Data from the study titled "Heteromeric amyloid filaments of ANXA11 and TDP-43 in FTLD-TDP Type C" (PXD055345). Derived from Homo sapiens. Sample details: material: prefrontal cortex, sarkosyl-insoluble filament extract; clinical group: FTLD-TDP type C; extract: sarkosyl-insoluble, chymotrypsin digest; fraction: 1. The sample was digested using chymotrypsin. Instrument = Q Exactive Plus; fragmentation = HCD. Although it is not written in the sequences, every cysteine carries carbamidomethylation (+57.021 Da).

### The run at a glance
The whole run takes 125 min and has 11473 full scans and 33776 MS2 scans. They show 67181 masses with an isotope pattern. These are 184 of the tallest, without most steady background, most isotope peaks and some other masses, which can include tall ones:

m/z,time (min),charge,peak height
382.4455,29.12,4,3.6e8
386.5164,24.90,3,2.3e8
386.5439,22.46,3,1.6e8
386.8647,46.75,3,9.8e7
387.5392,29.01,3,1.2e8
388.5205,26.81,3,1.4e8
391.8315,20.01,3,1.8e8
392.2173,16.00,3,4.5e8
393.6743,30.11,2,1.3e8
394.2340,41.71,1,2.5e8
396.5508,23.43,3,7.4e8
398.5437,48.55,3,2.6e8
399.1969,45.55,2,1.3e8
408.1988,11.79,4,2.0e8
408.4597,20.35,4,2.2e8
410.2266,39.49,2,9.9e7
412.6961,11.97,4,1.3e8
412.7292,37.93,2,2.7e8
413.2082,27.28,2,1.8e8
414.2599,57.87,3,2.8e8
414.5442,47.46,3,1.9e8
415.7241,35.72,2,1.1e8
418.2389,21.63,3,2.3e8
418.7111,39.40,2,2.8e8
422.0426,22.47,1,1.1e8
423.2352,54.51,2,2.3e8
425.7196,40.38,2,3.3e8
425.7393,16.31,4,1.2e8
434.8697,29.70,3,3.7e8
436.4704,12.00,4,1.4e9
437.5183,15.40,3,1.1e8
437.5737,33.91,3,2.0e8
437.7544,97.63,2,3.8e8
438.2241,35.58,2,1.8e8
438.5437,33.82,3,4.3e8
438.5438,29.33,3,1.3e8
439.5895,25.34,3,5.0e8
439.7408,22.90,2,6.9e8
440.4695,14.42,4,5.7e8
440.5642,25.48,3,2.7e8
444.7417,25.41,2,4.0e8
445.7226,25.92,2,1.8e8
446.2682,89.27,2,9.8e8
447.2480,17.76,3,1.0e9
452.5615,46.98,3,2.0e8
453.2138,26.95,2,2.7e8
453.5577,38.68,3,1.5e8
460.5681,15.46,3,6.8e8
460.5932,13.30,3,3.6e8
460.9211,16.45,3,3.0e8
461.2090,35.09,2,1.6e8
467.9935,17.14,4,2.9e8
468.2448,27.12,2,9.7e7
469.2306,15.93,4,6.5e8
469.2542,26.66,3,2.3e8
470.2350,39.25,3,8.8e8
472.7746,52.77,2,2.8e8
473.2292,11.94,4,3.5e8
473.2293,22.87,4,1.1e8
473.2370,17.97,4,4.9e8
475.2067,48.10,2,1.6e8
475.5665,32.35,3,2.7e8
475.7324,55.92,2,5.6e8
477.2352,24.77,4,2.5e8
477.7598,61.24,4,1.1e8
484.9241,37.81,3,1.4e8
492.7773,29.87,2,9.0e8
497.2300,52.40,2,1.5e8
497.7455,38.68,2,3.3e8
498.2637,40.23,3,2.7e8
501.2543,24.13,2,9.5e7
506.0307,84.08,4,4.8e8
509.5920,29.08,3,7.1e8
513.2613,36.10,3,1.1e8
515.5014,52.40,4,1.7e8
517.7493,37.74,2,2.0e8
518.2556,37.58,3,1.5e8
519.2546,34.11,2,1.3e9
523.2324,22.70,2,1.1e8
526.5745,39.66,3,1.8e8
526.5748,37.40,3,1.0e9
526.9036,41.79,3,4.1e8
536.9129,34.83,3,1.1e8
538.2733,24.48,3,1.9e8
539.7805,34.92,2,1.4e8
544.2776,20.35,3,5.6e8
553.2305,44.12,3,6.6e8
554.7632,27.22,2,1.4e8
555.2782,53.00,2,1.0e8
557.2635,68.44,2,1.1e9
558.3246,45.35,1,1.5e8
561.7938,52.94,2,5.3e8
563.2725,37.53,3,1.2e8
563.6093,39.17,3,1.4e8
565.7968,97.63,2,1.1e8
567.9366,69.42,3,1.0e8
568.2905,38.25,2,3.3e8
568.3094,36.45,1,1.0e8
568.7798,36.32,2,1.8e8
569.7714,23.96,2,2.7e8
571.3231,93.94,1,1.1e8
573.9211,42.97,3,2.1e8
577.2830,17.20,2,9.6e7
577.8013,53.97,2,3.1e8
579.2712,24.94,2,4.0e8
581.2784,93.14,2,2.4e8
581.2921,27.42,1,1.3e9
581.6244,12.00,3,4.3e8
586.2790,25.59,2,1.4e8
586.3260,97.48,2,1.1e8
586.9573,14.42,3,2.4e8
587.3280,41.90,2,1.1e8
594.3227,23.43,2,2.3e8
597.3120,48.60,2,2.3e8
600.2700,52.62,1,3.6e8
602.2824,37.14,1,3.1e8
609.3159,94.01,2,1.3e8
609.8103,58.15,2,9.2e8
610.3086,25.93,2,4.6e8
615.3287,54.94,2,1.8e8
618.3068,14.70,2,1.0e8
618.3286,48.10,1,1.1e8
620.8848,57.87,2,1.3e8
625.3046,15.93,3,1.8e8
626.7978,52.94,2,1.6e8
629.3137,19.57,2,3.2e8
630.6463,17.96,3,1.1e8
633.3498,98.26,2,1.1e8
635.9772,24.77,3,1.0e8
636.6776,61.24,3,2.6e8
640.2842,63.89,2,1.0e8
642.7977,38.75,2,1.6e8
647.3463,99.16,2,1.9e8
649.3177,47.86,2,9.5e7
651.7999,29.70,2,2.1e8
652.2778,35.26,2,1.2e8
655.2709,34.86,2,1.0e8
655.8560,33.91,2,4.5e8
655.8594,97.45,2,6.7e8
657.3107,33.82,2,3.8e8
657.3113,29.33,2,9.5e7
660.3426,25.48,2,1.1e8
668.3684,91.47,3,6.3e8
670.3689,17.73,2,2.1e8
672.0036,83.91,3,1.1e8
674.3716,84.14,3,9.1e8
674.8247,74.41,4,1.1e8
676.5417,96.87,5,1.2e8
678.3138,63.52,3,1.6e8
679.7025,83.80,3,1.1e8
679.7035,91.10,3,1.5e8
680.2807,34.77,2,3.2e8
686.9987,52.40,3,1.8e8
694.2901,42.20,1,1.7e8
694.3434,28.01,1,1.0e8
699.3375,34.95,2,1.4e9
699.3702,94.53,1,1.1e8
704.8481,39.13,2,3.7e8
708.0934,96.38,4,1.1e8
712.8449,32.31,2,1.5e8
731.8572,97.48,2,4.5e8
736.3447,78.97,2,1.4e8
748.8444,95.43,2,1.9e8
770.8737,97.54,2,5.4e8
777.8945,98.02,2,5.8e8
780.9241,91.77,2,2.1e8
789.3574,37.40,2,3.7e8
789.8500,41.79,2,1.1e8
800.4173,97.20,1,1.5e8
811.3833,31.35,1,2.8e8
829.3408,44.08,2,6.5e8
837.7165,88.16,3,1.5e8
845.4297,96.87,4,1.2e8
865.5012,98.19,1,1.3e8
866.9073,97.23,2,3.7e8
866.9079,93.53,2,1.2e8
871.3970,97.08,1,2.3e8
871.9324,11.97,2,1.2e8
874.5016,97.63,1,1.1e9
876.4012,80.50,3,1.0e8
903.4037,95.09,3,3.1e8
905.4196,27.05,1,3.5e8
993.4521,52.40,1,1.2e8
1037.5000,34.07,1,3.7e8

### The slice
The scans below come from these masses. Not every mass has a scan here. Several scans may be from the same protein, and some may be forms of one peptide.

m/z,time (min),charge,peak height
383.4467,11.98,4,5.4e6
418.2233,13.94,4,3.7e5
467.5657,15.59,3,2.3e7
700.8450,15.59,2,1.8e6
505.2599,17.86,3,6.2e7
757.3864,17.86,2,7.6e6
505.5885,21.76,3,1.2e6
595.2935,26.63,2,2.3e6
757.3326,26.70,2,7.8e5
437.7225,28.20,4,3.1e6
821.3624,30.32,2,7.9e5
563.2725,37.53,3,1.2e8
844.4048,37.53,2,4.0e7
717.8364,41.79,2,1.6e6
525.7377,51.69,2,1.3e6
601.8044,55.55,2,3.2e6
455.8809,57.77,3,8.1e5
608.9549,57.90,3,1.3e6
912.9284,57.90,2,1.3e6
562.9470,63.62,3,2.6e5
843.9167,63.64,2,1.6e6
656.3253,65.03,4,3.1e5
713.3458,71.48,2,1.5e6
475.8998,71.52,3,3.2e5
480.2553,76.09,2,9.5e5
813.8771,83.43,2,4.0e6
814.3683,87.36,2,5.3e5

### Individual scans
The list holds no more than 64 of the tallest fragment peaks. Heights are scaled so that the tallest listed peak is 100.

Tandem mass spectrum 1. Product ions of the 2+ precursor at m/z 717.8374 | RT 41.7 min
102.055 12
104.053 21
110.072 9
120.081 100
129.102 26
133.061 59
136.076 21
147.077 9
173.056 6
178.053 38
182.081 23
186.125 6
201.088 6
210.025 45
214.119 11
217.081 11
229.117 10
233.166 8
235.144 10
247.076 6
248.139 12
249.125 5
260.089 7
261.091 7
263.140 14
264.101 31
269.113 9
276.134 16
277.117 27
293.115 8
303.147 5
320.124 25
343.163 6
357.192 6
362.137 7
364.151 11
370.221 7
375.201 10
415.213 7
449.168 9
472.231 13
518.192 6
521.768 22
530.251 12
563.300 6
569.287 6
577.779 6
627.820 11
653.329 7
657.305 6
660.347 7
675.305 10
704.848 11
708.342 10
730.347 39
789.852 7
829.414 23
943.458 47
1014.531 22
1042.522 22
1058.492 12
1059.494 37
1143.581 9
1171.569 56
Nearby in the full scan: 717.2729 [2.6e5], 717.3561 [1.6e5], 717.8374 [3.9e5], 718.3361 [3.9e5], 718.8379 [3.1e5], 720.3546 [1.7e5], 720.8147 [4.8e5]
Sequences that fit: {"RNVSTGDVNVEMN": "near certain, 99%"}
Source protein: Keratin, type I cytoskeletal 10 (KRT10, P13645) (or a close relative), a common contaminant
Peak labels: 133.061: y_1, 1171.569: b_11, 943.458: b_9, 730.347: b_7, 264.101: y_2, 829.414: b_8, 1014.531: a_10, 521.768: b_10 2+, 1042.522: b_10, 104.053: immonium M, 472.231: b_9 2+, 102.055: immonium E, 1143.581: a_11, 415.213: b_8 2+, 370.221: b_3, 577.779: b_11-NH3 2+, 343.163: int NVE, 247.076: y_2-NH3

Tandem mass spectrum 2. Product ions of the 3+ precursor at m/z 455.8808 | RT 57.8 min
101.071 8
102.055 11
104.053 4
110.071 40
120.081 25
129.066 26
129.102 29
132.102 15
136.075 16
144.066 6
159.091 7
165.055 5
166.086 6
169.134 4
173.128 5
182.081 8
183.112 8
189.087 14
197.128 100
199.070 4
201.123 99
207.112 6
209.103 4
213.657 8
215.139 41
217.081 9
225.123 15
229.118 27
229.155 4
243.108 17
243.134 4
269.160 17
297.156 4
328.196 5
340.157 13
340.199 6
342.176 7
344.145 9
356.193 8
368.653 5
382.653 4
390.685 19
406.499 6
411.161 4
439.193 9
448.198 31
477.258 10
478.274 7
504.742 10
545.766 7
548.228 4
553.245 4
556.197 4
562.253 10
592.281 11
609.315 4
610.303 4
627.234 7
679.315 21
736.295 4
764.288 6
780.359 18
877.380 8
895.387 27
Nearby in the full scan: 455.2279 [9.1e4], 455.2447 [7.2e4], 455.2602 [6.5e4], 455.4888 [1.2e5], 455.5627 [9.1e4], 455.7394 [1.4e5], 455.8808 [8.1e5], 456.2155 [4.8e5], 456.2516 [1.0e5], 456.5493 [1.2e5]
Sequences that fit: {"EIDLDTSDHAHL": "near certain, 99%"}
Source protein: ATP-dependent 6-phosphofructokinase, muscle type (PFKM, P08237)
Peak labels: 215.139: a_2, 110.071: immonium H, 448.198: y_8 2+, 895.387: y_8, 679.315: y_6, 390.685: y_7 2+, 780.359: y_7, 269.160: y_2, 225.123: b_2-H2O, 132.102: y_1, 340.157: y_6 2+, 102.055: a_1, 592.281: y_5, 477.258: y_4, 562.253: y_10 2+, 504.742: y_9 2+, 439.193: y_8-H2O 2+, 344.145: int DLD, 877.380: y_8-H2O, 340.199: y_3, 553.245: y_10-H2O 2+, 411.161: int SDHA, 243.134: b_2

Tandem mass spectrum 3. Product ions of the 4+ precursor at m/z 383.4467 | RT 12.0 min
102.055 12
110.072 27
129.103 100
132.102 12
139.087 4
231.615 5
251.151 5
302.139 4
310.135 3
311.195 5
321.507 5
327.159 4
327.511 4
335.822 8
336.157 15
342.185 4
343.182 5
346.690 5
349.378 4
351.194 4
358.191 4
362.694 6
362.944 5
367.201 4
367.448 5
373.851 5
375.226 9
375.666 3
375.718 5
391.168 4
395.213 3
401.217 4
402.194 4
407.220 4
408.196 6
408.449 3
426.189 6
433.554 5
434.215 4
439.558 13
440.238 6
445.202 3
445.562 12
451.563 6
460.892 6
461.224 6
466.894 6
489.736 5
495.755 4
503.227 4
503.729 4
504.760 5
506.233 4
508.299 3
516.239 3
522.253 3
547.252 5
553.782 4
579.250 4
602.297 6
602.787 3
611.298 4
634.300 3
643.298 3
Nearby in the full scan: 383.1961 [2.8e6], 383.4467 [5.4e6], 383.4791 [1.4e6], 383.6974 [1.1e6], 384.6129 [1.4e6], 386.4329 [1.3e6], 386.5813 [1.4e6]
Sequences that fit: {"LKKNHEEEM(ox)KDL as its M+1 isotope": "near certain, 99%"}
Source protein: Keratin, type I cytoskeletal 10 (KRT10, P13645) (or a close relative), a common contaminant
Peak labels: 110.072: immonium H, 102.055: immonium E, 132.102: y_1, 375.226: y_3, 440.238: b_7 2+, 466.894: b_11 3+, 504.760: b_8 2+, 311.195: b_5 2+, 375.718: b_6 2+, 367.201: b_6-NH3 2+, 391.168: int M(ox)KD, 495.755: b_8-H2O 2+, 508.299: int KKNH

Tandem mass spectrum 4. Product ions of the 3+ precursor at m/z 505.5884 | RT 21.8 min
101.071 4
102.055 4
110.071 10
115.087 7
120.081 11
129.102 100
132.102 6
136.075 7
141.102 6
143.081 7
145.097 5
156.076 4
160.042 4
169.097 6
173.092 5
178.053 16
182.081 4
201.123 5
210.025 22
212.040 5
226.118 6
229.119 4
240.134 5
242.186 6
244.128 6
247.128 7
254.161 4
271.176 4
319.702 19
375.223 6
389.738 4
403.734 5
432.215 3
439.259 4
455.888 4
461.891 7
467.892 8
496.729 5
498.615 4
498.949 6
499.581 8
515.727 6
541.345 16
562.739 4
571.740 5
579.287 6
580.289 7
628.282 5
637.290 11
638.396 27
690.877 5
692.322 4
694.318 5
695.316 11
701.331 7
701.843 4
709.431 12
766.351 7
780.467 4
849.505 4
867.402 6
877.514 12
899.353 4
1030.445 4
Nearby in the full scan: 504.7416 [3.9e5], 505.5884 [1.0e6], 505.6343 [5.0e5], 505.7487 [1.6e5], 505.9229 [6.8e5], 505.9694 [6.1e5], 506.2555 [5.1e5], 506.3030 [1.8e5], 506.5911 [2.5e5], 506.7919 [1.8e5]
Sequences that fit: {"LKKN(deam)HEEEMKDL": "very likely, 95%"}
Source protein: Keratin, type I cytoskeletal 10 (KRT10, P13645) (or a close relative), a common contaminant
Peak labels: 637.290: y_10 2+, 110.071: immonium H, 467.892: y_11 3+, 499.581: precursor-H2O 3+, 247.128: y_2, 701.331: y_11 2+, 132.102: y_1, 515.727: y_8 2+, 375.223: y_3, 242.186: b_2, 628.282: y_10-H2O 2+, 496.729: b_8-NH3 2+, 102.055: immonium E, 229.119: y_2-H2O, 692.322: b_11 2+, 1030.445: y_8, 432.215: b_7-NH3 2+

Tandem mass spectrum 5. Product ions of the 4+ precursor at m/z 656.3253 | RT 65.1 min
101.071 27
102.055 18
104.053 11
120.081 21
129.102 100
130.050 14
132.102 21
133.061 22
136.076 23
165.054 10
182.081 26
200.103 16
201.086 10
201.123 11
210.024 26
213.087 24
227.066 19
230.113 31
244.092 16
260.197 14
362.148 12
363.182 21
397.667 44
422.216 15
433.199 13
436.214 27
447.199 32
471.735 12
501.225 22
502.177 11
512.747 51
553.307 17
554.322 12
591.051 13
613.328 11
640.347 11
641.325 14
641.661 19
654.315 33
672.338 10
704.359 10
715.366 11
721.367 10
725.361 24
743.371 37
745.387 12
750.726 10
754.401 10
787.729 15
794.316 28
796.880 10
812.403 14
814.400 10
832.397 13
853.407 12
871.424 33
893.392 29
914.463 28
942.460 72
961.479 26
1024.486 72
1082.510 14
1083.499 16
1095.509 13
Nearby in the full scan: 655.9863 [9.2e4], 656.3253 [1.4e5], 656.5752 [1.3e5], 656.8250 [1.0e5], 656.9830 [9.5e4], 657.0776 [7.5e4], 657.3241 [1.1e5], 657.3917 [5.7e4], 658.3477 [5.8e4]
Sequences that fit: {"(ac)-SDQEAKPSTEDLGDKKEGEYIKL": "toss-up, 40%", "ERSQELQAQSSQIHDLESHSTVL": "long shot, 20%", "anything else": "toss-up, 40%"}
More than one sequence is compatible with the scan.
Source protein: Small ubiquitin-related modifier 1 (SUMO1, P63165), if the peptide is right
Peak labels for the leading candidate: 101.071: immonium Q, 136.076: immonium Y, 132.102: y_1, 641.661: y_17 3+ M+1, 227.066: b_2-H2O, 102.055: a_1, 641.325: y_17 3+, 130.050: b_1, 260.197: y_2, 554.322: y_9 2+, 502.177: b_4, 640.347: y_11 2+, 754.401: y_13 2+, 750.726: y_20 3+

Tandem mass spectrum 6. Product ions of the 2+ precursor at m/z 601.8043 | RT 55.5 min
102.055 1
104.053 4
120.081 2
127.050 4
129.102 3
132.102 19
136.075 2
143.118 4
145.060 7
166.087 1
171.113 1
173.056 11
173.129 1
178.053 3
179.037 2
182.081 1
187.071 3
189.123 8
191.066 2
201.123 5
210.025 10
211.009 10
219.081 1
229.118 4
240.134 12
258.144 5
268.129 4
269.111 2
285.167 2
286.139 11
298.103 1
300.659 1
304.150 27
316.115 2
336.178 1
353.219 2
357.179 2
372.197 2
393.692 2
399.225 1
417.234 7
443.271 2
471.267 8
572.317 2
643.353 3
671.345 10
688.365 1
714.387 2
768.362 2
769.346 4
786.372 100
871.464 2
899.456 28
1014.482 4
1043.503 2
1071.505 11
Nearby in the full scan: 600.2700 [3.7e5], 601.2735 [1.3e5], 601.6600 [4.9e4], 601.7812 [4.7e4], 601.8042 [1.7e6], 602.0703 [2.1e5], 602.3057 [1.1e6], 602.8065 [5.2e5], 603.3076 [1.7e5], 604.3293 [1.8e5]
Sequences that fit: {"RQSVEADIN(deam)GL": "near certain, 99%"}
Source protein: Keratin, type I cytoskeletal 10 (KRT10, P13645) (or a close relative), a common contaminant
Peak labels: 786.372: b_7, 899.456: b_8, 304.150: y_3, 132.102: y_1, 286.139: y_3-H2O, 173.056: int N(deam)G, 1071.505: b_10, 671.345: b_6, 189.123: y_2, 471.267: b_4, 417.234: y_4, 145.060: int N(deam)G-CO, 201.123: int VE-CO, 229.118: int VE, 1014.482: b_9, 769.346: b_7-NH3, 187.071: int AD, 643.353: a_6, 871.464: a_8, 443.271: a_4, 768.362: b_7-H2O, 285.167: b_2, 372.197: b_3, 393.692: b_7 2+, 316.115: int EAD, 1043.503: a_10, 171.113: y_2-H2O, 298.103: int EAD-H2O, 336.178: b_6 2+, 399.225: y_4-H2O, 300.659: b_5 2+, 102.055: immonium E

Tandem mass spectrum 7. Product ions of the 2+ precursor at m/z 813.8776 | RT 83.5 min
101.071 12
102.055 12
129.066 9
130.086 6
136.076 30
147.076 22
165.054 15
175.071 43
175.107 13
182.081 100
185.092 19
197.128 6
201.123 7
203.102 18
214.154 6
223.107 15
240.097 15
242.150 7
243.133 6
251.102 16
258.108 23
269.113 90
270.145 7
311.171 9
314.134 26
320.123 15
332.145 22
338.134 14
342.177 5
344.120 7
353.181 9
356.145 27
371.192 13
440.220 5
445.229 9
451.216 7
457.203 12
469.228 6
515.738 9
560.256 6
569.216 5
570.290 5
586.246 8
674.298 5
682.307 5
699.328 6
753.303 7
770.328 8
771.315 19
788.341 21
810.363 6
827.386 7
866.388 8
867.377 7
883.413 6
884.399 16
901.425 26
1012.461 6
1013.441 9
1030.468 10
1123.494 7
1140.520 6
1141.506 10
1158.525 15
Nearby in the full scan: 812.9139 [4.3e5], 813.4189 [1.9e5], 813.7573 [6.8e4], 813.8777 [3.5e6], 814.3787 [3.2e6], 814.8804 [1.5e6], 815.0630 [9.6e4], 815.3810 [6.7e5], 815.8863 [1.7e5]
Sequences that fit: {"TTEIDNNIEQISSY": "near certain, 99%"}
Source protein: Keratin, type I cytoskeletal 10 (KRT10, P13645) (or a close relative), a common contaminant
Peak labels: 182.081: y_1, 269.113: y_2, 175.071: int SS, 136.076: immonium Y, 356.145: y_3, 901.425: b_8, 314.134: b_3-H2O, 258.108: int EQ, 332.145: b_3, 147.076: int SS-CO, 788.341: b_7, 185.092: b_2-H2O, 771.315: b_7-NH3, 203.102: b_2, 884.399: b_8-NH3, 251.102: y_2-H2O, 240.097: int EQ-H2O, 1158.525: b_10, 338.134: y_3-H2O, 371.192: int IEQ, 175.107: a_2, 101.071: immonium Q, 457.203: int IDNN, 102.055: immonium E, 1141.506: b_10-NH3, 1030.468: b_9, 1013.441: b_9-NH3, 353.181: int IEQ-H2O, 445.229: b_4, 770.328: b_7-H2O, 451.216: y_4-H2O, 242.150: int QI, 201.123: int IS, 344.120: int DNN, 883.413: b_8-H2O, 243.133: int EI, 560.256: b_5, 469.228: y_4, 1012.461: b_9-H2O, 1140.520: b_10-H2O, 214.154: int QI-CO, 674.298: b_6, 342.177: int NNI

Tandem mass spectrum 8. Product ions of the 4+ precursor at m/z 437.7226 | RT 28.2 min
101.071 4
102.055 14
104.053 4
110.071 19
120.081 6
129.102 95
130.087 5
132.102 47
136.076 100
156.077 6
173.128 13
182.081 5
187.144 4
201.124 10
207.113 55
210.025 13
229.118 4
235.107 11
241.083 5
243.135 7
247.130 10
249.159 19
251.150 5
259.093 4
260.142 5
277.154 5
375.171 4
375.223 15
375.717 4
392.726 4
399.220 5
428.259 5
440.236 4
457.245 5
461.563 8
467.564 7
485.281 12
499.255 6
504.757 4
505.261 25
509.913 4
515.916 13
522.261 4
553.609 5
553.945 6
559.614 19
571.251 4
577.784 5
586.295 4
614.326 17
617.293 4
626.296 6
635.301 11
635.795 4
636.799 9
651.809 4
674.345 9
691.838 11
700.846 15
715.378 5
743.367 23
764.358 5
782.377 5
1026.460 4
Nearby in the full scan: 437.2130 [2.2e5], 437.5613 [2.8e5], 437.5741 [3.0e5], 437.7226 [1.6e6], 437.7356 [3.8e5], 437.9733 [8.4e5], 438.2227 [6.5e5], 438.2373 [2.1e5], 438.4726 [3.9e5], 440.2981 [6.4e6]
Relative to scan 4, this peptide measures about 233.12 Da heavier. Shared peaks include that scan's y_1, y_2 and y_3.
Sequences that fit: {"AYLKKNHEEEMKDL": "near certain, 99%"}
Source protein: Keratin, type I cytoskeletal 10 (KRT10, P13645) (or a close relative), a common contaminant
Peak labels: 136.076: immonium Y, 207.113: a_2, 132.102: y_1, 505.261: y_12 3+, 559.614: y_13 3+, 110.071: immonium H, 249.159: int YL-CO, 375.223: y_3, 700.846: y_11 2+, 102.055: immonium E, 691.838: y_11-H2O 2+, 635.301: y_5, 235.107: b_2, 247.130: y_2, 636.799: y_10 2+, 467.564: y_11 3+, 260.142: int MK, 764.358: y_6, 277.154: int YL, 241.083: int EE-H2O, 104.053: immonium M, 375.171: int MKD, 617.293: y_5-H2O, 229.118: y_2-H2O, 259.093: int EE

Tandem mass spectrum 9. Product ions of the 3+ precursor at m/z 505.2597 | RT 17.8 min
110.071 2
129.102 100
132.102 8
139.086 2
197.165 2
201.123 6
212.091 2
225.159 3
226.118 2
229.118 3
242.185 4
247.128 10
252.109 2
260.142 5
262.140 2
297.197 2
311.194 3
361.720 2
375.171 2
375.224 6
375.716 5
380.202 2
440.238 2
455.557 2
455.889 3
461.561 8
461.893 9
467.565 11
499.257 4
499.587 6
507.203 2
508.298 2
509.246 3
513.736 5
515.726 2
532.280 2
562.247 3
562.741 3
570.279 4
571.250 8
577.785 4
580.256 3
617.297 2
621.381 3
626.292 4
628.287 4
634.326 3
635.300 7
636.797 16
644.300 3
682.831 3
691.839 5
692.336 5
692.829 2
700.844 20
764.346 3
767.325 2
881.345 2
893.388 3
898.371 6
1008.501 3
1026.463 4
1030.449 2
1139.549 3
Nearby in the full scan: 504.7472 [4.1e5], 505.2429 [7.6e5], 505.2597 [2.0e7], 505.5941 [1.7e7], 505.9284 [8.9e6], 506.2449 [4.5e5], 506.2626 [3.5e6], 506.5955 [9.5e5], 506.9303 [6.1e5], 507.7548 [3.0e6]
Against scan 4, this peptide measures about 0.99 Da lighter. Shared peaks include scan 4's b_2, y_1, y_2, y_3, y_8 and y_8 2+. Moved by the same mass, divided by the ion's charge: that scan's b_11 2+ to 691.839, y_10 2+ to 636.797, y_11 2+ to 700.844, y_11 3+ to 467.565.
Sequences that fit: {"LKKNHEEEMKDL": "near certain, 99%"}
Source protein: Keratin, type I cytoskeletal 10 (KRT10, P13645) (or a close relative), a common contaminant
Peak labels: 700.844: y_11 2+, 636.797: y_10 2+, 467.565: y_11 3+, 247.128: y_2, 132.102: y_1, 635.300: y_5, 499.587: precursor-NH3 3+, 375.224: y_3, 692.336: y_11-NH3 2+, 691.839: b_11 2+, 375.716: b_6 2+, 628.287: y_10-NH3 2+, 242.185: b_2, 570.279: b_9 2+, 499.257: precursor-H2O 3+, 764.346: y_6, 1139.549: b_9, 634.326: b_10 2+, 229.118: y_2-H2O, 682.831: b_11-H2O 2+, 311.194: b_5 2+, 225.159: b_2-NH3, 509.246: int KNHE, 621.381: b_5, 1008.501: b_8, 893.388: y_7, 508.298: int KKNH, 440.238: b_7 2+, 617.297: y_5-H2O, 380.202: int KNH, 110.071: immonium H, 375.171: int MKD, 515.726: y_8 2+, 1030.449: y_8

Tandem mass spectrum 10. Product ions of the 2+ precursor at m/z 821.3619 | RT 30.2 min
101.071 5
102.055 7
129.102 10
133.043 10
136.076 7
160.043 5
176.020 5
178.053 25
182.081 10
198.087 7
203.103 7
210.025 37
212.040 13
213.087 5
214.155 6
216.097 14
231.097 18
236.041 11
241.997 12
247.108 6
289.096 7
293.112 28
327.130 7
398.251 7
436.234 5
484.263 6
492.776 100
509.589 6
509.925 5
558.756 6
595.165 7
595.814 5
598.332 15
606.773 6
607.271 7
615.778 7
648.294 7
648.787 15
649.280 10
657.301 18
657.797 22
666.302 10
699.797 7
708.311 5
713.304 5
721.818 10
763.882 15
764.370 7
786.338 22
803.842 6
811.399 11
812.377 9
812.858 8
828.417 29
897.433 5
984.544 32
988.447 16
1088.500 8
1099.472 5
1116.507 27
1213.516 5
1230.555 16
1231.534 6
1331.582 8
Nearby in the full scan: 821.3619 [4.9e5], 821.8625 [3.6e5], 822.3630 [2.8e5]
Sequences that fit: {"QIRAETECQNTEY": "near certain, 99%"}
Source protein: Keratin, type I cytoskeletal 10 (KRT10, P13645) (or a close relative), a common contaminant
Peak labels: 828.417: b_7, 293.112: y_2-H2O, 1116.507: b_9, 657.797: b_11-NH3 2+, 657.301: b_11-H2O 2+, 988.447: b_8, 1230.555: b_10, 598.332: b_5, 811.399: b_7-NH3, 182.081: y_1, 721.818: b_12-H2O 2+, 133.043: immonium C(cam), 666.302: b_11 2+, 1331.582: b_11, 615.778: b_10 2+, 136.076: immonium Y, 607.271: b_10-NH3 2+, 102.055: immonium E, 398.251: b_3, 558.756: b_9 2+, 214.155: a_2, 606.773: b_10-H2O 2+, 1213.516: b_10-NH3, 101.071: a_1, 1099.472: b_9-NH3

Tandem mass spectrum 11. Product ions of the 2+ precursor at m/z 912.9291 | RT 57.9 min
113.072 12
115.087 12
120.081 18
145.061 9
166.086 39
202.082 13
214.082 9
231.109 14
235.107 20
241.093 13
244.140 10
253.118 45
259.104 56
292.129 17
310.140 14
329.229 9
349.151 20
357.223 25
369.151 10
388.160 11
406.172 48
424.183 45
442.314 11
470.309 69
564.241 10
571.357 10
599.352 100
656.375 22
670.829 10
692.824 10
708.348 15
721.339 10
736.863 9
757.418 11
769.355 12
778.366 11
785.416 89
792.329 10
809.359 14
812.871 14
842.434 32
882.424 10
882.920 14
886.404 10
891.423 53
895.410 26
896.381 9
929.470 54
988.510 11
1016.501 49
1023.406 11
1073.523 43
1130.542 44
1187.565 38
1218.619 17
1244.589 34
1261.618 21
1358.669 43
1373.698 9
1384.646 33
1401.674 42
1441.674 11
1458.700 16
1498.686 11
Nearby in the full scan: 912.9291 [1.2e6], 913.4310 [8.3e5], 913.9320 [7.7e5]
Sequences that fit: {"RSLLEGEGSSGGGGR(cit)GGGSF": "very likely, 90%"}
Source protein: Keratin, type I cytoskeletal 10 (KRT10, P13645) (or a close relative), a common contaminant
Peak labels: 599.352: b_5, 785.416: b_7, 470.309: b_4, 259.104: int SGGG, 929.470: b_9, 1016.501: b_10, 406.172: y_5-H2O, 424.183: y_5, 253.118: y_2, 1130.542: b_12, 1073.523: b_11, 1401.674: b_15, 166.086: y_1, 1187.565: b_13, 1244.589: b_14, 1384.646: b_15-NH3, 842.434: b_8, 357.223: b_3, 656.375: b_6, 235.107: y_2-H2O, 349.151: y_4-H2O, 120.081: immonium F, 292.129: y_3-H2O, 1458.700: b_16, 809.359: y_10, 310.140: y_3, 202.082: int SGG, 1023.406: y_13-NH3, 757.418: a_7, 1498.686: b_17-NH3, 442.314: a_4, 1441.674: b_16-NH3, 988.510: a_10, 778.366: b_18-NH3 2+, 721.339: b_16-NH3 2+, 792.329: y_10-NH3, 692.824: b_15-NH3 2+, 571.357: a_5, 244.140: b_2, 564.241: y_6-NH3, 329.229: a_3, 896.381: y_11, 145.061: int GS

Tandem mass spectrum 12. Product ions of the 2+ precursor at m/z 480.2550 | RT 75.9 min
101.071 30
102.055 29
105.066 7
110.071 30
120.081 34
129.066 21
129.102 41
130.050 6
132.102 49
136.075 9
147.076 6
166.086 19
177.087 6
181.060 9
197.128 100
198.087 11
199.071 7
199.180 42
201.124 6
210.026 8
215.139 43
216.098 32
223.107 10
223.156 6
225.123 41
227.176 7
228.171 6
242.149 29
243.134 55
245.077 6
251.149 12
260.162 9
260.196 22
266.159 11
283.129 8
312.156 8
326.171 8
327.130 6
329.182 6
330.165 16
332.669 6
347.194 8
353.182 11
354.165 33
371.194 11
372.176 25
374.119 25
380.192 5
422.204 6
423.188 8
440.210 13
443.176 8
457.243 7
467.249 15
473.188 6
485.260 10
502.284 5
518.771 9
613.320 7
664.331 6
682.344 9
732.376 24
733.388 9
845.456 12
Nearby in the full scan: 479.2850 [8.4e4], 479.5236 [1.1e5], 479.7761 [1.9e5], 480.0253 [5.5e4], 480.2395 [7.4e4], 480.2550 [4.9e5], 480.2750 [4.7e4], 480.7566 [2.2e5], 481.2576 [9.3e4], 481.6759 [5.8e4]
Sequences that fit: {"EIELQSQL": "very likely, 95%"}
Source protein: Keratin, type I cytoskeletal 10 (KRT10, P13645) (or a close relative), a common contaminant
Peak labels: 243.134: b_2, 132.102: y_1, 215.139: a_2, 225.123: b_2-H2O, 354.165: b_3-H2O, 101.071: immonium Q, 102.055: a_1, 242.149: y_2-H2O, 372.176: b_3, 330.165: y_3-NH3, 467.249: b_4-H2O, 371.194: int ELQ, 353.182: int ELQ-H2O, 485.260: b_4, 682.344: b_6-H2O, 260.162: y_2, 347.194: y_3, 457.243: y_4-H2O, 613.320: b_5, 329.182: y_3-H2O

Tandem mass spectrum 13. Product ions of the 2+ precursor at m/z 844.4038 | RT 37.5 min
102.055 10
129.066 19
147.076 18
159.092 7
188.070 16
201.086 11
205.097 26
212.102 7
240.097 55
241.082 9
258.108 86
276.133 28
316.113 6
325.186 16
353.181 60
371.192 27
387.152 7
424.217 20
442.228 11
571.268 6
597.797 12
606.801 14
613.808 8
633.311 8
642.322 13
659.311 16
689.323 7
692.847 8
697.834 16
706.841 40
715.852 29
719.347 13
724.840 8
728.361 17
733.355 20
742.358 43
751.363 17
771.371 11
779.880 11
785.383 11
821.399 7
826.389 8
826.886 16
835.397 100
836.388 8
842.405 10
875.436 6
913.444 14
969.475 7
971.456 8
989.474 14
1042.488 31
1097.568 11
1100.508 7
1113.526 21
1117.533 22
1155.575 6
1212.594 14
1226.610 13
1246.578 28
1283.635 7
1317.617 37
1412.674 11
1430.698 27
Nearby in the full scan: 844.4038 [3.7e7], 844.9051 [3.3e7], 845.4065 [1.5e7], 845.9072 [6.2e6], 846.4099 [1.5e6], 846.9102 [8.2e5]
Sequences that fit: {"EQLAEQNRKDAEAW": "near certain, 99%"}
Source protein: Keratin, type I cytoskeletal 10 (KRT10, P13645) (or a close relative), a common contaminant
Peak labels: 835.397: precursor-H2O 2+, 258.108: b_2, 353.181: b_3-H2O, 240.097: b_2-H2O, 742.358: b_13 2+, 706.841: b_12 2+, 1317.617: y_11, 715.852: y_12 2+, 1246.578: y_10, 276.133: y_2, 1430.698: y_12, 371.192: b_3, 205.097: y_1, 1117.533: y_9, 733.355: b_13-H2O 2+, 424.217: b_4-H2O, 659.311: y_11 2+, 697.834: b_12-H2O 2+, 989.474: y_8, 606.801: b_10 2+, 1212.594: b_10, 642.322: b_11 2+, 597.797: b_10-H2O 2+, 442.228: b_4, 1412.674: b_12, 1097.568: b_9, 201.086: int AE, 779.880: y_13 2+, 771.371: y_13-NH3 2+, 102.055: a_1, 241.082: b_2-NH3, 633.311: b_11-H2O 2+, 387.152: int DAEA, 969.475: b_8, 1100.508: y_9-NH3, 159.092: immonium W, 1283.635: b_11, 571.268: b_5, 875.436: y_7, 316.113: int DAE

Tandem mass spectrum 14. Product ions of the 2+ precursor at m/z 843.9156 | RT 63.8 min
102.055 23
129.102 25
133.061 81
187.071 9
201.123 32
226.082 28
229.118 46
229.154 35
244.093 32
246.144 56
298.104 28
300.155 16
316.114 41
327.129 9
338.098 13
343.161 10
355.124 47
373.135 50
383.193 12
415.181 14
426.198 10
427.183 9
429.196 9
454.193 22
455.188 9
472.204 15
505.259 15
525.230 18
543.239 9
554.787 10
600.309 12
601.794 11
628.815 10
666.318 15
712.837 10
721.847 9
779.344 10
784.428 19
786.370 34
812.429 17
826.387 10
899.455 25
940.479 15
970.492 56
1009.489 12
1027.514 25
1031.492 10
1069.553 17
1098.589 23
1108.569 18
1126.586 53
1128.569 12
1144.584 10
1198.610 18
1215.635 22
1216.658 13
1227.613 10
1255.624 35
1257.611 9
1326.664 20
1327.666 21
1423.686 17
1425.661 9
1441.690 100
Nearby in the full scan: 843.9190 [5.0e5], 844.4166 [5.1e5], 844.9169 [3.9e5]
Sequences that fit: {"ENEVALRQSVEADIN": "near certain, 99%"}
Source protein: Keratin, type I cytoskeletal 10 (KRT10, P13645) (or a close relative), a common contaminant
Peak labels: 1441.690: b_13, 133.061: y_1, 246.144: y_2, 1126.586: b_10, 373.135: b_3, 355.124: b_3-H2O, 229.118: y_2-NH3, 316.114: int EAD, 1255.624: b_11, 244.093: b_2, 298.104: int EAD-H2O, 226.082: b_2-H2O, 1027.514: b_9, 1098.589: a_10, 102.055: a_1, 1215.635: y_11, 454.193: b_4-H2O, 1327.666: b_12 M+1, 1326.664: b_12, 784.428: a_7, 1108.569: b_10-H2O, 525.230: b_5-H2O, 1198.610: y_11-NH3, 812.429: b_7, 1423.686: b_13-H2O, 300.155: int EVA, 472.204: b_4, 505.259: b_9-H2O 2+, 940.479: b_8, 415.181: y_4-NH3, 1144.584: y_10, 712.837: b_13-NH3 2+, 343.161: y_3-H2O, 554.787: b_10-H2O 2+, 187.071: int AD, 543.239: b_5, 429.196: int EADI

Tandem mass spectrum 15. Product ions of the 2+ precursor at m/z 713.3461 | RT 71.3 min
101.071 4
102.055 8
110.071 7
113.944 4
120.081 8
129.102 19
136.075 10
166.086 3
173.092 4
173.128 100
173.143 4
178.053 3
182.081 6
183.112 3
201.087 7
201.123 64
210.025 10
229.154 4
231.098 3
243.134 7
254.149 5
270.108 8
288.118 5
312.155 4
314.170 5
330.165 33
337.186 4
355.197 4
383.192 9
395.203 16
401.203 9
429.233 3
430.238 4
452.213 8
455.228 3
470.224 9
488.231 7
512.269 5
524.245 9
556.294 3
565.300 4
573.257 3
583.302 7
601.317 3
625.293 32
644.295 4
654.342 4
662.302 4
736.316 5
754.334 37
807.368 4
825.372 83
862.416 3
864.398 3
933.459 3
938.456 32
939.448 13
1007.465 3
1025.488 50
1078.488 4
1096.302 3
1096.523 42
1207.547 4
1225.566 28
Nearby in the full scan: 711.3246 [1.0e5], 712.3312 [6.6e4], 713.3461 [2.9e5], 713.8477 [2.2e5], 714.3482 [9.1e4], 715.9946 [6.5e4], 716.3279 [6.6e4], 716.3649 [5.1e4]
Sequences that fit: {"SLEASLAETEGRY": "near certain, 99%"}
Source protein: Keratin, type I cytoskeletal 10 (KRT10, P13645) (or a close relative), a common contaminant
Peak labels: 173.128: a_2, 825.372: y_7, 201.123: b_2, 1025.488: y_9, 1096.523: y_10, 754.334: y_6, 330.165: b_3, 625.293: y_5, 938.456: y_8, 1225.566: y_11, 395.203: y_3, 136.075: immonium Y, 470.224: b_5-H2O, 383.192: b_4-H2O, 524.245: y_4, 401.203: b_4, 102.055: immonium E, 270.108: int EAS-H2O, 583.302: b_6-H2O, 488.231: b_5, 201.087: int EA, 243.134: int LE, 182.081: y_1, 314.170: int LEA, 288.118: int EAS, 1207.547: y_11-H2O, 312.155: b_3-H2O, 173.092: int EA-CO, 654.342: b_7-H2O, 807.368: y_7-H2O, 601.317: b_6, 183.112: b_2-H2O, 231.098: int ET

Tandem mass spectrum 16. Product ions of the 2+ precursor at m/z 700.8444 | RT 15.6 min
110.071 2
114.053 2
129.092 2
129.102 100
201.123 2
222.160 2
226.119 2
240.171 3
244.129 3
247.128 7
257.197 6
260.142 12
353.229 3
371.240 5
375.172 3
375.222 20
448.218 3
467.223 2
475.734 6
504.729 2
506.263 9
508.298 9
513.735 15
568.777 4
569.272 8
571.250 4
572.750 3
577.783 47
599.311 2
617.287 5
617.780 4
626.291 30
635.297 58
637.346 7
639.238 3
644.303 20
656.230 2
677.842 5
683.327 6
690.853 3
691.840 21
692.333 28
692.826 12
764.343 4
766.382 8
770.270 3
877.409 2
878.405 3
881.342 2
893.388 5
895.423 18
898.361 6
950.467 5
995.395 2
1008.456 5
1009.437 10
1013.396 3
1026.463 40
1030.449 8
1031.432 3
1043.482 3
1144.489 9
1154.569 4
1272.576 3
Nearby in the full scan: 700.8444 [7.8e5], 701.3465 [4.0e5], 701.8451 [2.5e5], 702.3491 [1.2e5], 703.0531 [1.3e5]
Compared with scan 9, the neutral mass is about 113.08 Da lighter. Recurring here: that scan's y_2, y_3, y_6, y_7 and y_8. Moved by the same mass, divided by the ion's charge: that scan's b_5 to 508.298 (b_4 here), b_8 to 895.423 (b_7 here), b_9 to 1026.463 (b_8 here), b_9 2+ to 513.735 (b_8 2+ here), b_10 2+ to 577.783 (b_9 2+ here).
Sequences that fit: {"KKNHEEEMKDL": "near certain, 99%"}
Source protein: Keratin, type I cytoskeletal 10 (KRT10, P13645) (or a close relative), a common contaminant
Peak labels: 577.783: b_9 2+, 1026.463: b_8, 626.291: b_10-H2O 2+, 692.333: precursor-NH3 2+, 691.840: precursor-H2O 2+, 375.222: y_3, 895.423: b_7, 513.735: b_8 2+, 260.142: int MK, 1009.437: b_8-NH3, 506.263: y_4, 508.298: b_4, 1144.489: y_9, 569.272: b_9-NH3 2+, 766.382: b_6, 1030.449: y_8, 247.128: y_2, 637.346: b_5, 257.197: b_2, 893.388: y_7, 1008.456: b_8-H2O, 371.240: b_3, 1154.569: b_9, 764.343: y_6, 568.777: b_9-H2O 2+, 244.129: int KD, 448.218: b_7 2+, 572.750: y_9 2+, 353.229: b_3-H2O, 1272.576: y_10, 878.405: b_7-NH3, 240.171: b_2-NH3, 504.729: b_8-H2O 2+, 110.071: immonium H, 877.409: b_7-H2O

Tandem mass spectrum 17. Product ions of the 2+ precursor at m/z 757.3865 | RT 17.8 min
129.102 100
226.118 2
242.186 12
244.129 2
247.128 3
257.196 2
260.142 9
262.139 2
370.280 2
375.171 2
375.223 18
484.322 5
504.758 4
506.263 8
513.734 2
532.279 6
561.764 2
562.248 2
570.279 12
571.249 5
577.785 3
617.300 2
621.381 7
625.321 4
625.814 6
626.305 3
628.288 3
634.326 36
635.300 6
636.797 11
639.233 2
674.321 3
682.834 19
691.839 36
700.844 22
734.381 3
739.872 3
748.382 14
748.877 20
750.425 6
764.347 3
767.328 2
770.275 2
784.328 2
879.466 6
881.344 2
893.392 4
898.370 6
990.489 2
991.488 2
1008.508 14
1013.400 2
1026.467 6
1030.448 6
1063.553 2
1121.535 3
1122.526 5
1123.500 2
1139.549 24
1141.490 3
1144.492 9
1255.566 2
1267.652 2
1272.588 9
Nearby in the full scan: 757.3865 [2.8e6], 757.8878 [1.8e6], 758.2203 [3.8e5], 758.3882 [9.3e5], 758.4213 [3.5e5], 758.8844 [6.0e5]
Same neutral mass as scan 9, at another charge and at about the same time. The peaks in common include that scan's y_2, y_3, y_5, y_6, y_7, y_8, y_10 2+ and y_11 2+.
Sequences that fit: {"LKKNHEEEMKDL": "near certain, 99%"}
Source protein: Keratin, type I cytoskeletal 10 (KRT10, P13645) (or a close relative), a common contaminant
Peak labels: 691.839: b_11 2+, 634.326: b_10 2+, 1139.549: b_9, 700.844: y_11 2+, 748.877: precursor-NH3 2+, 682.834: b_11-H2O 2+, 375.223: y_3, 748.382: precursor-H2O 2+, 1008.508: b_8, 242.186: b_2, 570.279: b_9 2+, 636.797: y_10 2+, 260.142: int MK, 1272.588: y_10, 1144.492: y_9, 506.263: y_4, 621.381: b_5, 635.300: y_5, 625.814: b_10-NH3 2+, 1030.448: y_8, 879.466: b_7, 750.425: b_6, 484.322: b_4, 1122.526: b_9-NH3, 504.758: b_8 2+, 625.321: b_10-H2O 2+, 893.392: y_7, 764.347: y_6, 247.128: y_2, 1121.535: b_9-H2O, 628.288: y_10-NH3 2+, 375.171: int MKD, 1267.652: b_10, 617.300: y_5-H2O, 370.280: b_3, 991.488: b_8-NH3, 990.489: b_8-H2O, 257.196: int KK, 244.129: int KD, 561.764: b_9-NH3 2+, 1255.566: y_10-NH3

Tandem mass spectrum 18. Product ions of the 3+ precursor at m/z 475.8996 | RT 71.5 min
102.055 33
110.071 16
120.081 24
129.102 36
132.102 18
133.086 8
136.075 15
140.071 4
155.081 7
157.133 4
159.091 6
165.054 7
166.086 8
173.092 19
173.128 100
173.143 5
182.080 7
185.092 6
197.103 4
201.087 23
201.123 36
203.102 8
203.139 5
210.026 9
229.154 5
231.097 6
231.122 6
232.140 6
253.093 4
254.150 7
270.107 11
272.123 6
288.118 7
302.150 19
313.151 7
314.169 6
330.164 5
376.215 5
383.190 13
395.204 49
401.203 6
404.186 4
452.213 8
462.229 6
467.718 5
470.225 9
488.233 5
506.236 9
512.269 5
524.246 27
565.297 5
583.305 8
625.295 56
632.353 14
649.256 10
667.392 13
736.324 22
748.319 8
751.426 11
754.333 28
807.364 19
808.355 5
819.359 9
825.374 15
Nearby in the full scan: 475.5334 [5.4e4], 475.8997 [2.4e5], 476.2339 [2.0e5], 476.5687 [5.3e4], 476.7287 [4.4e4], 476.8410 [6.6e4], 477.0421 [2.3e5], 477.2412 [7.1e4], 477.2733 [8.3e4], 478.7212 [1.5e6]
Same neutral mass as scan 15, at another charge and at about the same time. Recurring here: scan 15's b_4, b_5, y_1, y_3, y_4, y_5, y_6 and y_7.
Sequences that fit: {"SLEASLAETEGRY": "near certain, 99%"}
Source protein: Keratin, type I cytoskeletal 10 (KRT10, P13645) (or a close relative), a common contaminant
Peak labels: 173.128: a_2, 625.295: y_5, 395.204: y_3, 201.123: b_2, 102.055: immonium E, 754.333: y_6, 524.246: y_4, 201.087: int EA, 736.324: y_6-H2O, 807.364: y_7-H2O, 173.092: int EA-CO, 825.374: y_7, 136.075: immonium Y, 383.190: b_4-H2O, 270.107: int EAS-H2O, 470.225: precursor-NH3 3+, 506.236: y_4-H2O, 203.102: int ET-CO, 583.305: b_6-H2O, 313.151: y_5 2+, 182.080: y_1, 288.118: int EAS, 231.097: int ET, 401.203: b_4, 314.169: int LEA, 330.164: b_3, 808.355: y_7-NH3, 488.233: b_5, 404.186: y_7-H2O 2+

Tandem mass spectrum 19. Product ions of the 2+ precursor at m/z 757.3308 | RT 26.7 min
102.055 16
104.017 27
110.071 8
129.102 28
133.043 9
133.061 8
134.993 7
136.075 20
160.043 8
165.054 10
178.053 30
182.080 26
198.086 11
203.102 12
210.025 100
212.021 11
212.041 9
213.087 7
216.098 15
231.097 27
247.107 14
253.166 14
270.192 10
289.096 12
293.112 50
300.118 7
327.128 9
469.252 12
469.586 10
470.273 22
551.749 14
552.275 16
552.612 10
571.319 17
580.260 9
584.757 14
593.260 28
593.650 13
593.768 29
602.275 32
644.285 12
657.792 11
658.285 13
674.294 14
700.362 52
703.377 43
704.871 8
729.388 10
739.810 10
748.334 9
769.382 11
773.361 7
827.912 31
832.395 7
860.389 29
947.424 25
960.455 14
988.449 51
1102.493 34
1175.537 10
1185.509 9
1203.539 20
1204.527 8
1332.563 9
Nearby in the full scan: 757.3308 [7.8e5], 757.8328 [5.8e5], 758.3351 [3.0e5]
Compared with scan 10, this peptide measures about 128.06 Da lighter. Shared peaks include scan 10's y_1. Moved by the same mass: scan 10's b_3 to 270.192 (b_2 here), b_5 to 470.273 (b_4 here), b_7 to 700.362 (b_6 here), b_8 to 860.389 (b_7 here), b_9 to 988.449 (b_8 here).
Sequences that fit: {"IRAETECQNTEY": "near certain, 99%"}
Source protein: Keratin, type I cytoskeletal 10 (KRT10, P13645) (or a close relative), a common contaminant
Peak labels: 700.362: b_6, 988.449: b_8, 293.112: y_2-H2O, 1102.493: b_9, 602.275: b_10 2+, 860.389: b_7, 231.097: int ET, 182.080: y_1, 470.273: b_4, 1203.539: b_10, 136.075: immonium Y, 571.319: b_5, 102.055: immonium E, 216.098: int NT, 960.455: a_8, 551.749: b_9 2+, 253.166: b_2-NH3, 658.285: b_11-NH3 2+, 203.102: int ET-CO, 289.096: int CQ, 657.792: b_11-H2O 2+, 198.086: int NT-H2O, 270.192: b_2, 133.043: immonium C(cam), 748.334: precursor-H2O 2+, 832.395: a_7, 213.087: int ET-H2O

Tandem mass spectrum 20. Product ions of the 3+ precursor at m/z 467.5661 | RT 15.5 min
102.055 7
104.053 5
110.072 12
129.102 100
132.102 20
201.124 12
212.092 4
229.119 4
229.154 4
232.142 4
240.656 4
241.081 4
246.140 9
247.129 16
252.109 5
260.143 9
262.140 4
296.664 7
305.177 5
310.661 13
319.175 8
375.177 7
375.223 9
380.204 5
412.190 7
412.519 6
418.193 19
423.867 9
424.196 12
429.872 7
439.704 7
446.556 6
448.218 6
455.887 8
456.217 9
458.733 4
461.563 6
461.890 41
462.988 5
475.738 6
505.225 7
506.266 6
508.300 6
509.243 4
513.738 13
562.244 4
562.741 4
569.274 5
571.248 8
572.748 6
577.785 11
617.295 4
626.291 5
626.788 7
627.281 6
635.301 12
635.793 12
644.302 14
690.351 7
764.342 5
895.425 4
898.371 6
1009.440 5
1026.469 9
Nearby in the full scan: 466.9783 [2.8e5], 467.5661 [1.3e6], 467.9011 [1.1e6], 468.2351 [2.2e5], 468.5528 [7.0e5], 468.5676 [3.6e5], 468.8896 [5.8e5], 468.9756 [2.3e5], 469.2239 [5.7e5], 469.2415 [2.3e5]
The same neutral mass as scan 16, at another charge and at about the same time. The peaks in common include that scan's b_8, b_8 2+, b_9 2+, y_2, y_3, y_4, y_6 and y_9 2+.
Sequences that fit: {"KKNHEEEMKDL": "near certain, 99%"}
Source protein: Keratin, type I cytoskeletal 10 (KRT10, P13645) (or a close relative), a common contaminant
Peak labels: 129.102: b_2 2+, 461.890: precursor-NH3 3+, 132.102: y_1, 247.129: y_2, 513.738: b_8 2+, 310.661: b_5-NH3 2+, 110.072: immonium H, 577.785: b_9 2+, 260.143: int MK, 1026.469: b_8, 375.223: y_3, 246.140: b_4-NH3 2+, 319.175: b_5 2+, 505.225: b_8-NH3 2+, 626.788: b_10-NH3 2+, 102.055: immonium E, 439.704: b_7-NH3 2+, 448.218: b_7 2+, 508.300: b_4, 506.266: y_4, 461.563: precursor-H2O 3+, 572.748: y_9 2+, 1009.440: b_8-NH3, 569.274: b_9-NH3 2+, 104.053: immonium M, 626.291: b_10-H2O 2+, 380.204: int KNH, 764.342: y_6, 252.109: int NH, 895.425: b_7, 229.119: y_2-H2O, 617.295: y_5-H2O

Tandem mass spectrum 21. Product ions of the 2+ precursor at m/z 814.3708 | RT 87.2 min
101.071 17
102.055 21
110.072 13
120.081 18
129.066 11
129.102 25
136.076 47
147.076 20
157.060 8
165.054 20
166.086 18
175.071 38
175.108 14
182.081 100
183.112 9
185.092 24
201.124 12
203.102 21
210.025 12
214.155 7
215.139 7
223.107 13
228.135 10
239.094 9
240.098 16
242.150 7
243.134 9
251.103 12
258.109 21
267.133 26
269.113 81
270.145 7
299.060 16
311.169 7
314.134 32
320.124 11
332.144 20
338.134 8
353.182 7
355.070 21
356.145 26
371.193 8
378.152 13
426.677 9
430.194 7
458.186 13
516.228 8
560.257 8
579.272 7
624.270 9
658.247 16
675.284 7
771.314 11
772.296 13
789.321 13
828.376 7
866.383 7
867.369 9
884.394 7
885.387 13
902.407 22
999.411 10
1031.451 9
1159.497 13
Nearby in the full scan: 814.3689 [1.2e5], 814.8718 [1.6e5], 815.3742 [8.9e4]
Compared with scan 7, this peptide measures about 0.99 Da heavier. Shared peaks include that scan's b_2, b_3, b_5, y_1, y_2 and y_3. Moved by the same mass: that scan's b_6 to 675.284, b_7 to 789.321, b_8 to 902.407, b_9 to 1031.451.
Sequences that fit: {"TTEIDN(deam)NIEQISSY": "very likely, 90%", "TTEIDNN(deam)IEQISSY": "long shot, 5%"}
The doubt is over which residue is modified.
Source protein: Keratin, type I cytoskeletal 10 (KRT10, P13645) (or a close relative), a common contaminant
Peak labels for the leading candidate: 182.081: y_1, 269.113: y_2, 136.076: immonium Y, 175.071: int SS, 314.134: b_3-H2O, 356.145: y_3, 185.092: b_2-H2O, 902.407: b_8, 203.102: b_2, 102.055: immonium E, 258.109: int EQ, 147.076: int SS-CO, 332.144: b_3, 101.071: immonium Q, 240.098: int EQ-H2O, 175.108: a_2, 458.186: int IDN(deam)N, 789.321: b_7, 772.296: b_7-NH3, 885.387: b_8-NH3, 251.103: y_2-H2O, 201.124: int IS, 771.314: b_7-H2O, 228.135: int NI, 183.112: int IS-H2O, 243.134: int EI, 1031.451: b_9, 371.193: int IEQ, 157.060: int SS-H2O, 338.134: y_3-H2O, 560.257: b_5, 214.155: int QI-CO, 353.182: int IEQ-H2O, 215.139: int EI-CO, 675.284: b_6, 579.272: y_5-H2O, 884.394: b_8-H2O, 242.150: int QI

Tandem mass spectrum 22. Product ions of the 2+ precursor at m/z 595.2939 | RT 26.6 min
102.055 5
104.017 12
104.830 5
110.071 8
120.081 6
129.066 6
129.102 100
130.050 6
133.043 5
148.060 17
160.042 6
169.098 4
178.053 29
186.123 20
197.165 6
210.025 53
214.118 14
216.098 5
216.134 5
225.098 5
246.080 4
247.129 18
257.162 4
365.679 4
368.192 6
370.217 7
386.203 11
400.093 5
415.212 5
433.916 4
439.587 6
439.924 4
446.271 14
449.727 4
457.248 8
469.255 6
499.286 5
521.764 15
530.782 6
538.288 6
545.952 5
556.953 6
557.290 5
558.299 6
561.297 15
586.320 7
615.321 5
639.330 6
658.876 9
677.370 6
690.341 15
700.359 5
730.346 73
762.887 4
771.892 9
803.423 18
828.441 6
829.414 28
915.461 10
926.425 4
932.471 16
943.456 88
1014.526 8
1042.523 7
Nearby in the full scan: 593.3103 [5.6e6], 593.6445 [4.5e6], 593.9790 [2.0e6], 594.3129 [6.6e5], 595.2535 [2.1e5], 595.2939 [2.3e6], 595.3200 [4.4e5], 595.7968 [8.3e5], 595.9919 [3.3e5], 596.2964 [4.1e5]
Compared with scan 1, the neutral mass is about 245.09 Da lighter. The peaks in common include scan 1's b_3, b_7, b_8, b_8 2+, b_9, b_10 and b_10 2+.
Sequences that fit: {"RNVSTGDVNVE": "near certain, 99%"}
Source protein: Keratin, type I cytoskeletal 10 (KRT10, P13645) (or a close relative), a common contaminant
Peak labels: 943.456: b_9, 730.346: b_7, 829.414: b_8, 247.129: y_2, 148.060: y_1, 521.764: b_10 2+, 915.461: a_9, 457.248: b_4, 1014.526: a_10, 1042.523: b_10, 370.217: b_3, 130.050: y_1-H2O, 558.299: b_5, 415.212: b_8 2+, 102.055: immonium E, 615.321: b_6, 926.425: b_9-NH3, 365.679: b_7 2+

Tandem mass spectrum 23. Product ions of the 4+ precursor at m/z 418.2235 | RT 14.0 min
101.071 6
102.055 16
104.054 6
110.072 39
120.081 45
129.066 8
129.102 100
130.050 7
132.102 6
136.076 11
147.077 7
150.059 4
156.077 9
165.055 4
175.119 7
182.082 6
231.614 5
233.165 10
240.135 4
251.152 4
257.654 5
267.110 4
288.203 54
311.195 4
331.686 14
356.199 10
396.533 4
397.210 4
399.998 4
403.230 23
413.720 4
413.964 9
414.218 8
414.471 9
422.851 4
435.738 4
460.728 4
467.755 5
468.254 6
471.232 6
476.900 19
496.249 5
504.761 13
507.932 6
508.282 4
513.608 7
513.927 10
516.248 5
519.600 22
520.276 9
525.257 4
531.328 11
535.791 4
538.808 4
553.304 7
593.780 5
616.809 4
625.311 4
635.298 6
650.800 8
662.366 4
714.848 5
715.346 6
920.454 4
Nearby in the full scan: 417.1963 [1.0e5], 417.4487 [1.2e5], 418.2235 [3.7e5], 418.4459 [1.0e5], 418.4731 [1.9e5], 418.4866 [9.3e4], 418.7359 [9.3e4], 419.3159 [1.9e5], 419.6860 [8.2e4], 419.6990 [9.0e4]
Compared with scan 17, this peptide measures about 156.11 Da heavier. The peaks in common include that scan's b_8 2+. Moved by the same mass, divided by the ion's charge: that scan's y_2 to 403.230 (y_3 here), y_3 to 531.328 (y_4 here), y_4 to 662.366 (y_5 here), y_6 to 920.454 (y_7 here), y_10 2+ to 714.848 (y_11 2+ here).
Sequences that fit: {"LKKNHEEEMKDLR": "near certain, 99%"}
Source protein: Keratin, type I cytoskeletal 10 (KRT10, P13645) (or a close relative), a common contaminant
Peak labels: 288.203: y_2, 110.072: immonium H, 403.230: y_3, 519.600: y_12 3+, 476.900: y_11 3+, 102.055: immonium E, 331.686: y_5 2+, 504.761: b_8 2+, 531.328: y_4, 413.964: precursor-NH3 4+, 414.471: precursor-NH3 4+ M+2, 414.218: precursor-NH3 4+ M+1, 650.800: y_10 2+, 175.119: y_1, 104.054: immonium M, 715.346: y_11 2+ M+1, 516.248: y_8-H2O 2+, 714.848: y_11 2+, 593.780: y_9 2+, 257.654: y_4-NH3 2+, 496.249: b_8-NH3 2+, 311.195: b_5 2+, 460.728: y_7 2+, 413.720: precursor-H2O 4+, 267.110: int HE, 920.454: y_7, 662.366: y_5

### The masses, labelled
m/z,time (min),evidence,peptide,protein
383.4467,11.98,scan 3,LKKNHEEEM(ox)KDL as its M+1 isotope,"KRT10 (or a close relative), a contaminant"
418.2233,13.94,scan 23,LKKNHEEEMKDLR,"KRT10 (or a close relative), a contaminant"
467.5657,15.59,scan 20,KKNHEEEMKDL,"KRT10 (or a close relative), a contaminant"
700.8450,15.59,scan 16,KKNHEEEMKDL,"KRT10 (or a close relative), a contaminant"
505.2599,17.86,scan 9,LKKNHEEEMKDL,"KRT10 (or a close relative), a contaminant"
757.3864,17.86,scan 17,LKKNHEEEMKDL,"KRT10 (or a close relative), a contaminant"
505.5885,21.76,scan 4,LKKN(deam)HEEEMKDL,"KRT10 (or a close relative), a contaminant"
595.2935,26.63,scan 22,RNVSTGDVNVE,"KRT10 (or a close relative), a contaminant"
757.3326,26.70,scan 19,IRAETECQNTEY,"KRT10 (or a close relative), a contaminant"
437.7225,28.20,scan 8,AYLKKNHEEEMKDL,"KRT10 (or a close relative), a contaminant"
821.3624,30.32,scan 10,QIRAETECQNTEY,"KRT10 (or a close relative), a contaminant"
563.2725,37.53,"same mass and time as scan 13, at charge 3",EQLAEQNRKDAEAW,"KRT10 (or a close relative), a contaminant"
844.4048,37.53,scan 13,EQLAEQNRKDAEAW,"KRT10 (or a close relative), a contaminant"
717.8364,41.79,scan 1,RNVSTGDVNVEMN,"KRT10 (or a close relative), a contaminant"
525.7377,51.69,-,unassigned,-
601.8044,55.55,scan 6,RQSVEADIN(deam)GL,"KRT10 (or a close relative), a contaminant"
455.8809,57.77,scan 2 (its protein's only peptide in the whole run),EIDLDTSDHAHL,PFKM (rests on one peptide)
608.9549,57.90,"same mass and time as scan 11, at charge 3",RSLLEGEGSSGGGGR(cit)GGGSF,"KRT10 (or a close relative), a contaminant"
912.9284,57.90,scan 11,RSLLEGEGSSGGGGR(cit)GGGSF,"KRT10 (or a close relative), a contaminant"
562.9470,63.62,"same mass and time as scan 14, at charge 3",ENEVALRQSVEADIN,"KRT10 (or a close relative), a contaminant"
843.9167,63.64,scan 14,ENEVALRQSVEADIN,"KRT10 (or a close relative), a contaminant"
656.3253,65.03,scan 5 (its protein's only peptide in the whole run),(ac)-SDQEAKPSTEDLGDKKEGEYIKL (only a guess),"SUMO1, if the peptide is right (rests on one peptide)"
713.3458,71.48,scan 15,SLEASLAETEGRY,"KRT10 (or a close relative), a contaminant"
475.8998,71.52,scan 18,SLEASLAETEGRY,"KRT10 (or a close relative), a contaminant"
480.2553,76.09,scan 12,EIELQSQL,"KRT10 (or a close relative), a contaminant"
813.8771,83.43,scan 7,TTEIDNNIEQISSY,"KRT10 (or a close relative), a contaminant"
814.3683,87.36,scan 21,TTEIDN(deam)NIEQISSY (site uncertain),"KRT10 (or a close relative), a contaminant"

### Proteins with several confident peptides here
- Scans 1, 3, 4, 6, 7, 8, 9, 10, 11, 12, 13, 14, 15, 16, 17, 18, 19, 20, 21, 22 and 23: 15 peptides of Keratin, type I cytoskeletal 10 (KRT10, P13645), a common contaminant. These scans cover residues 239-255, 281-307, 326-339, 348-361, 376-383, 388-400, 420-432 and 450-469 of its 584 residues. 2 of the peptides could also come from a close relative.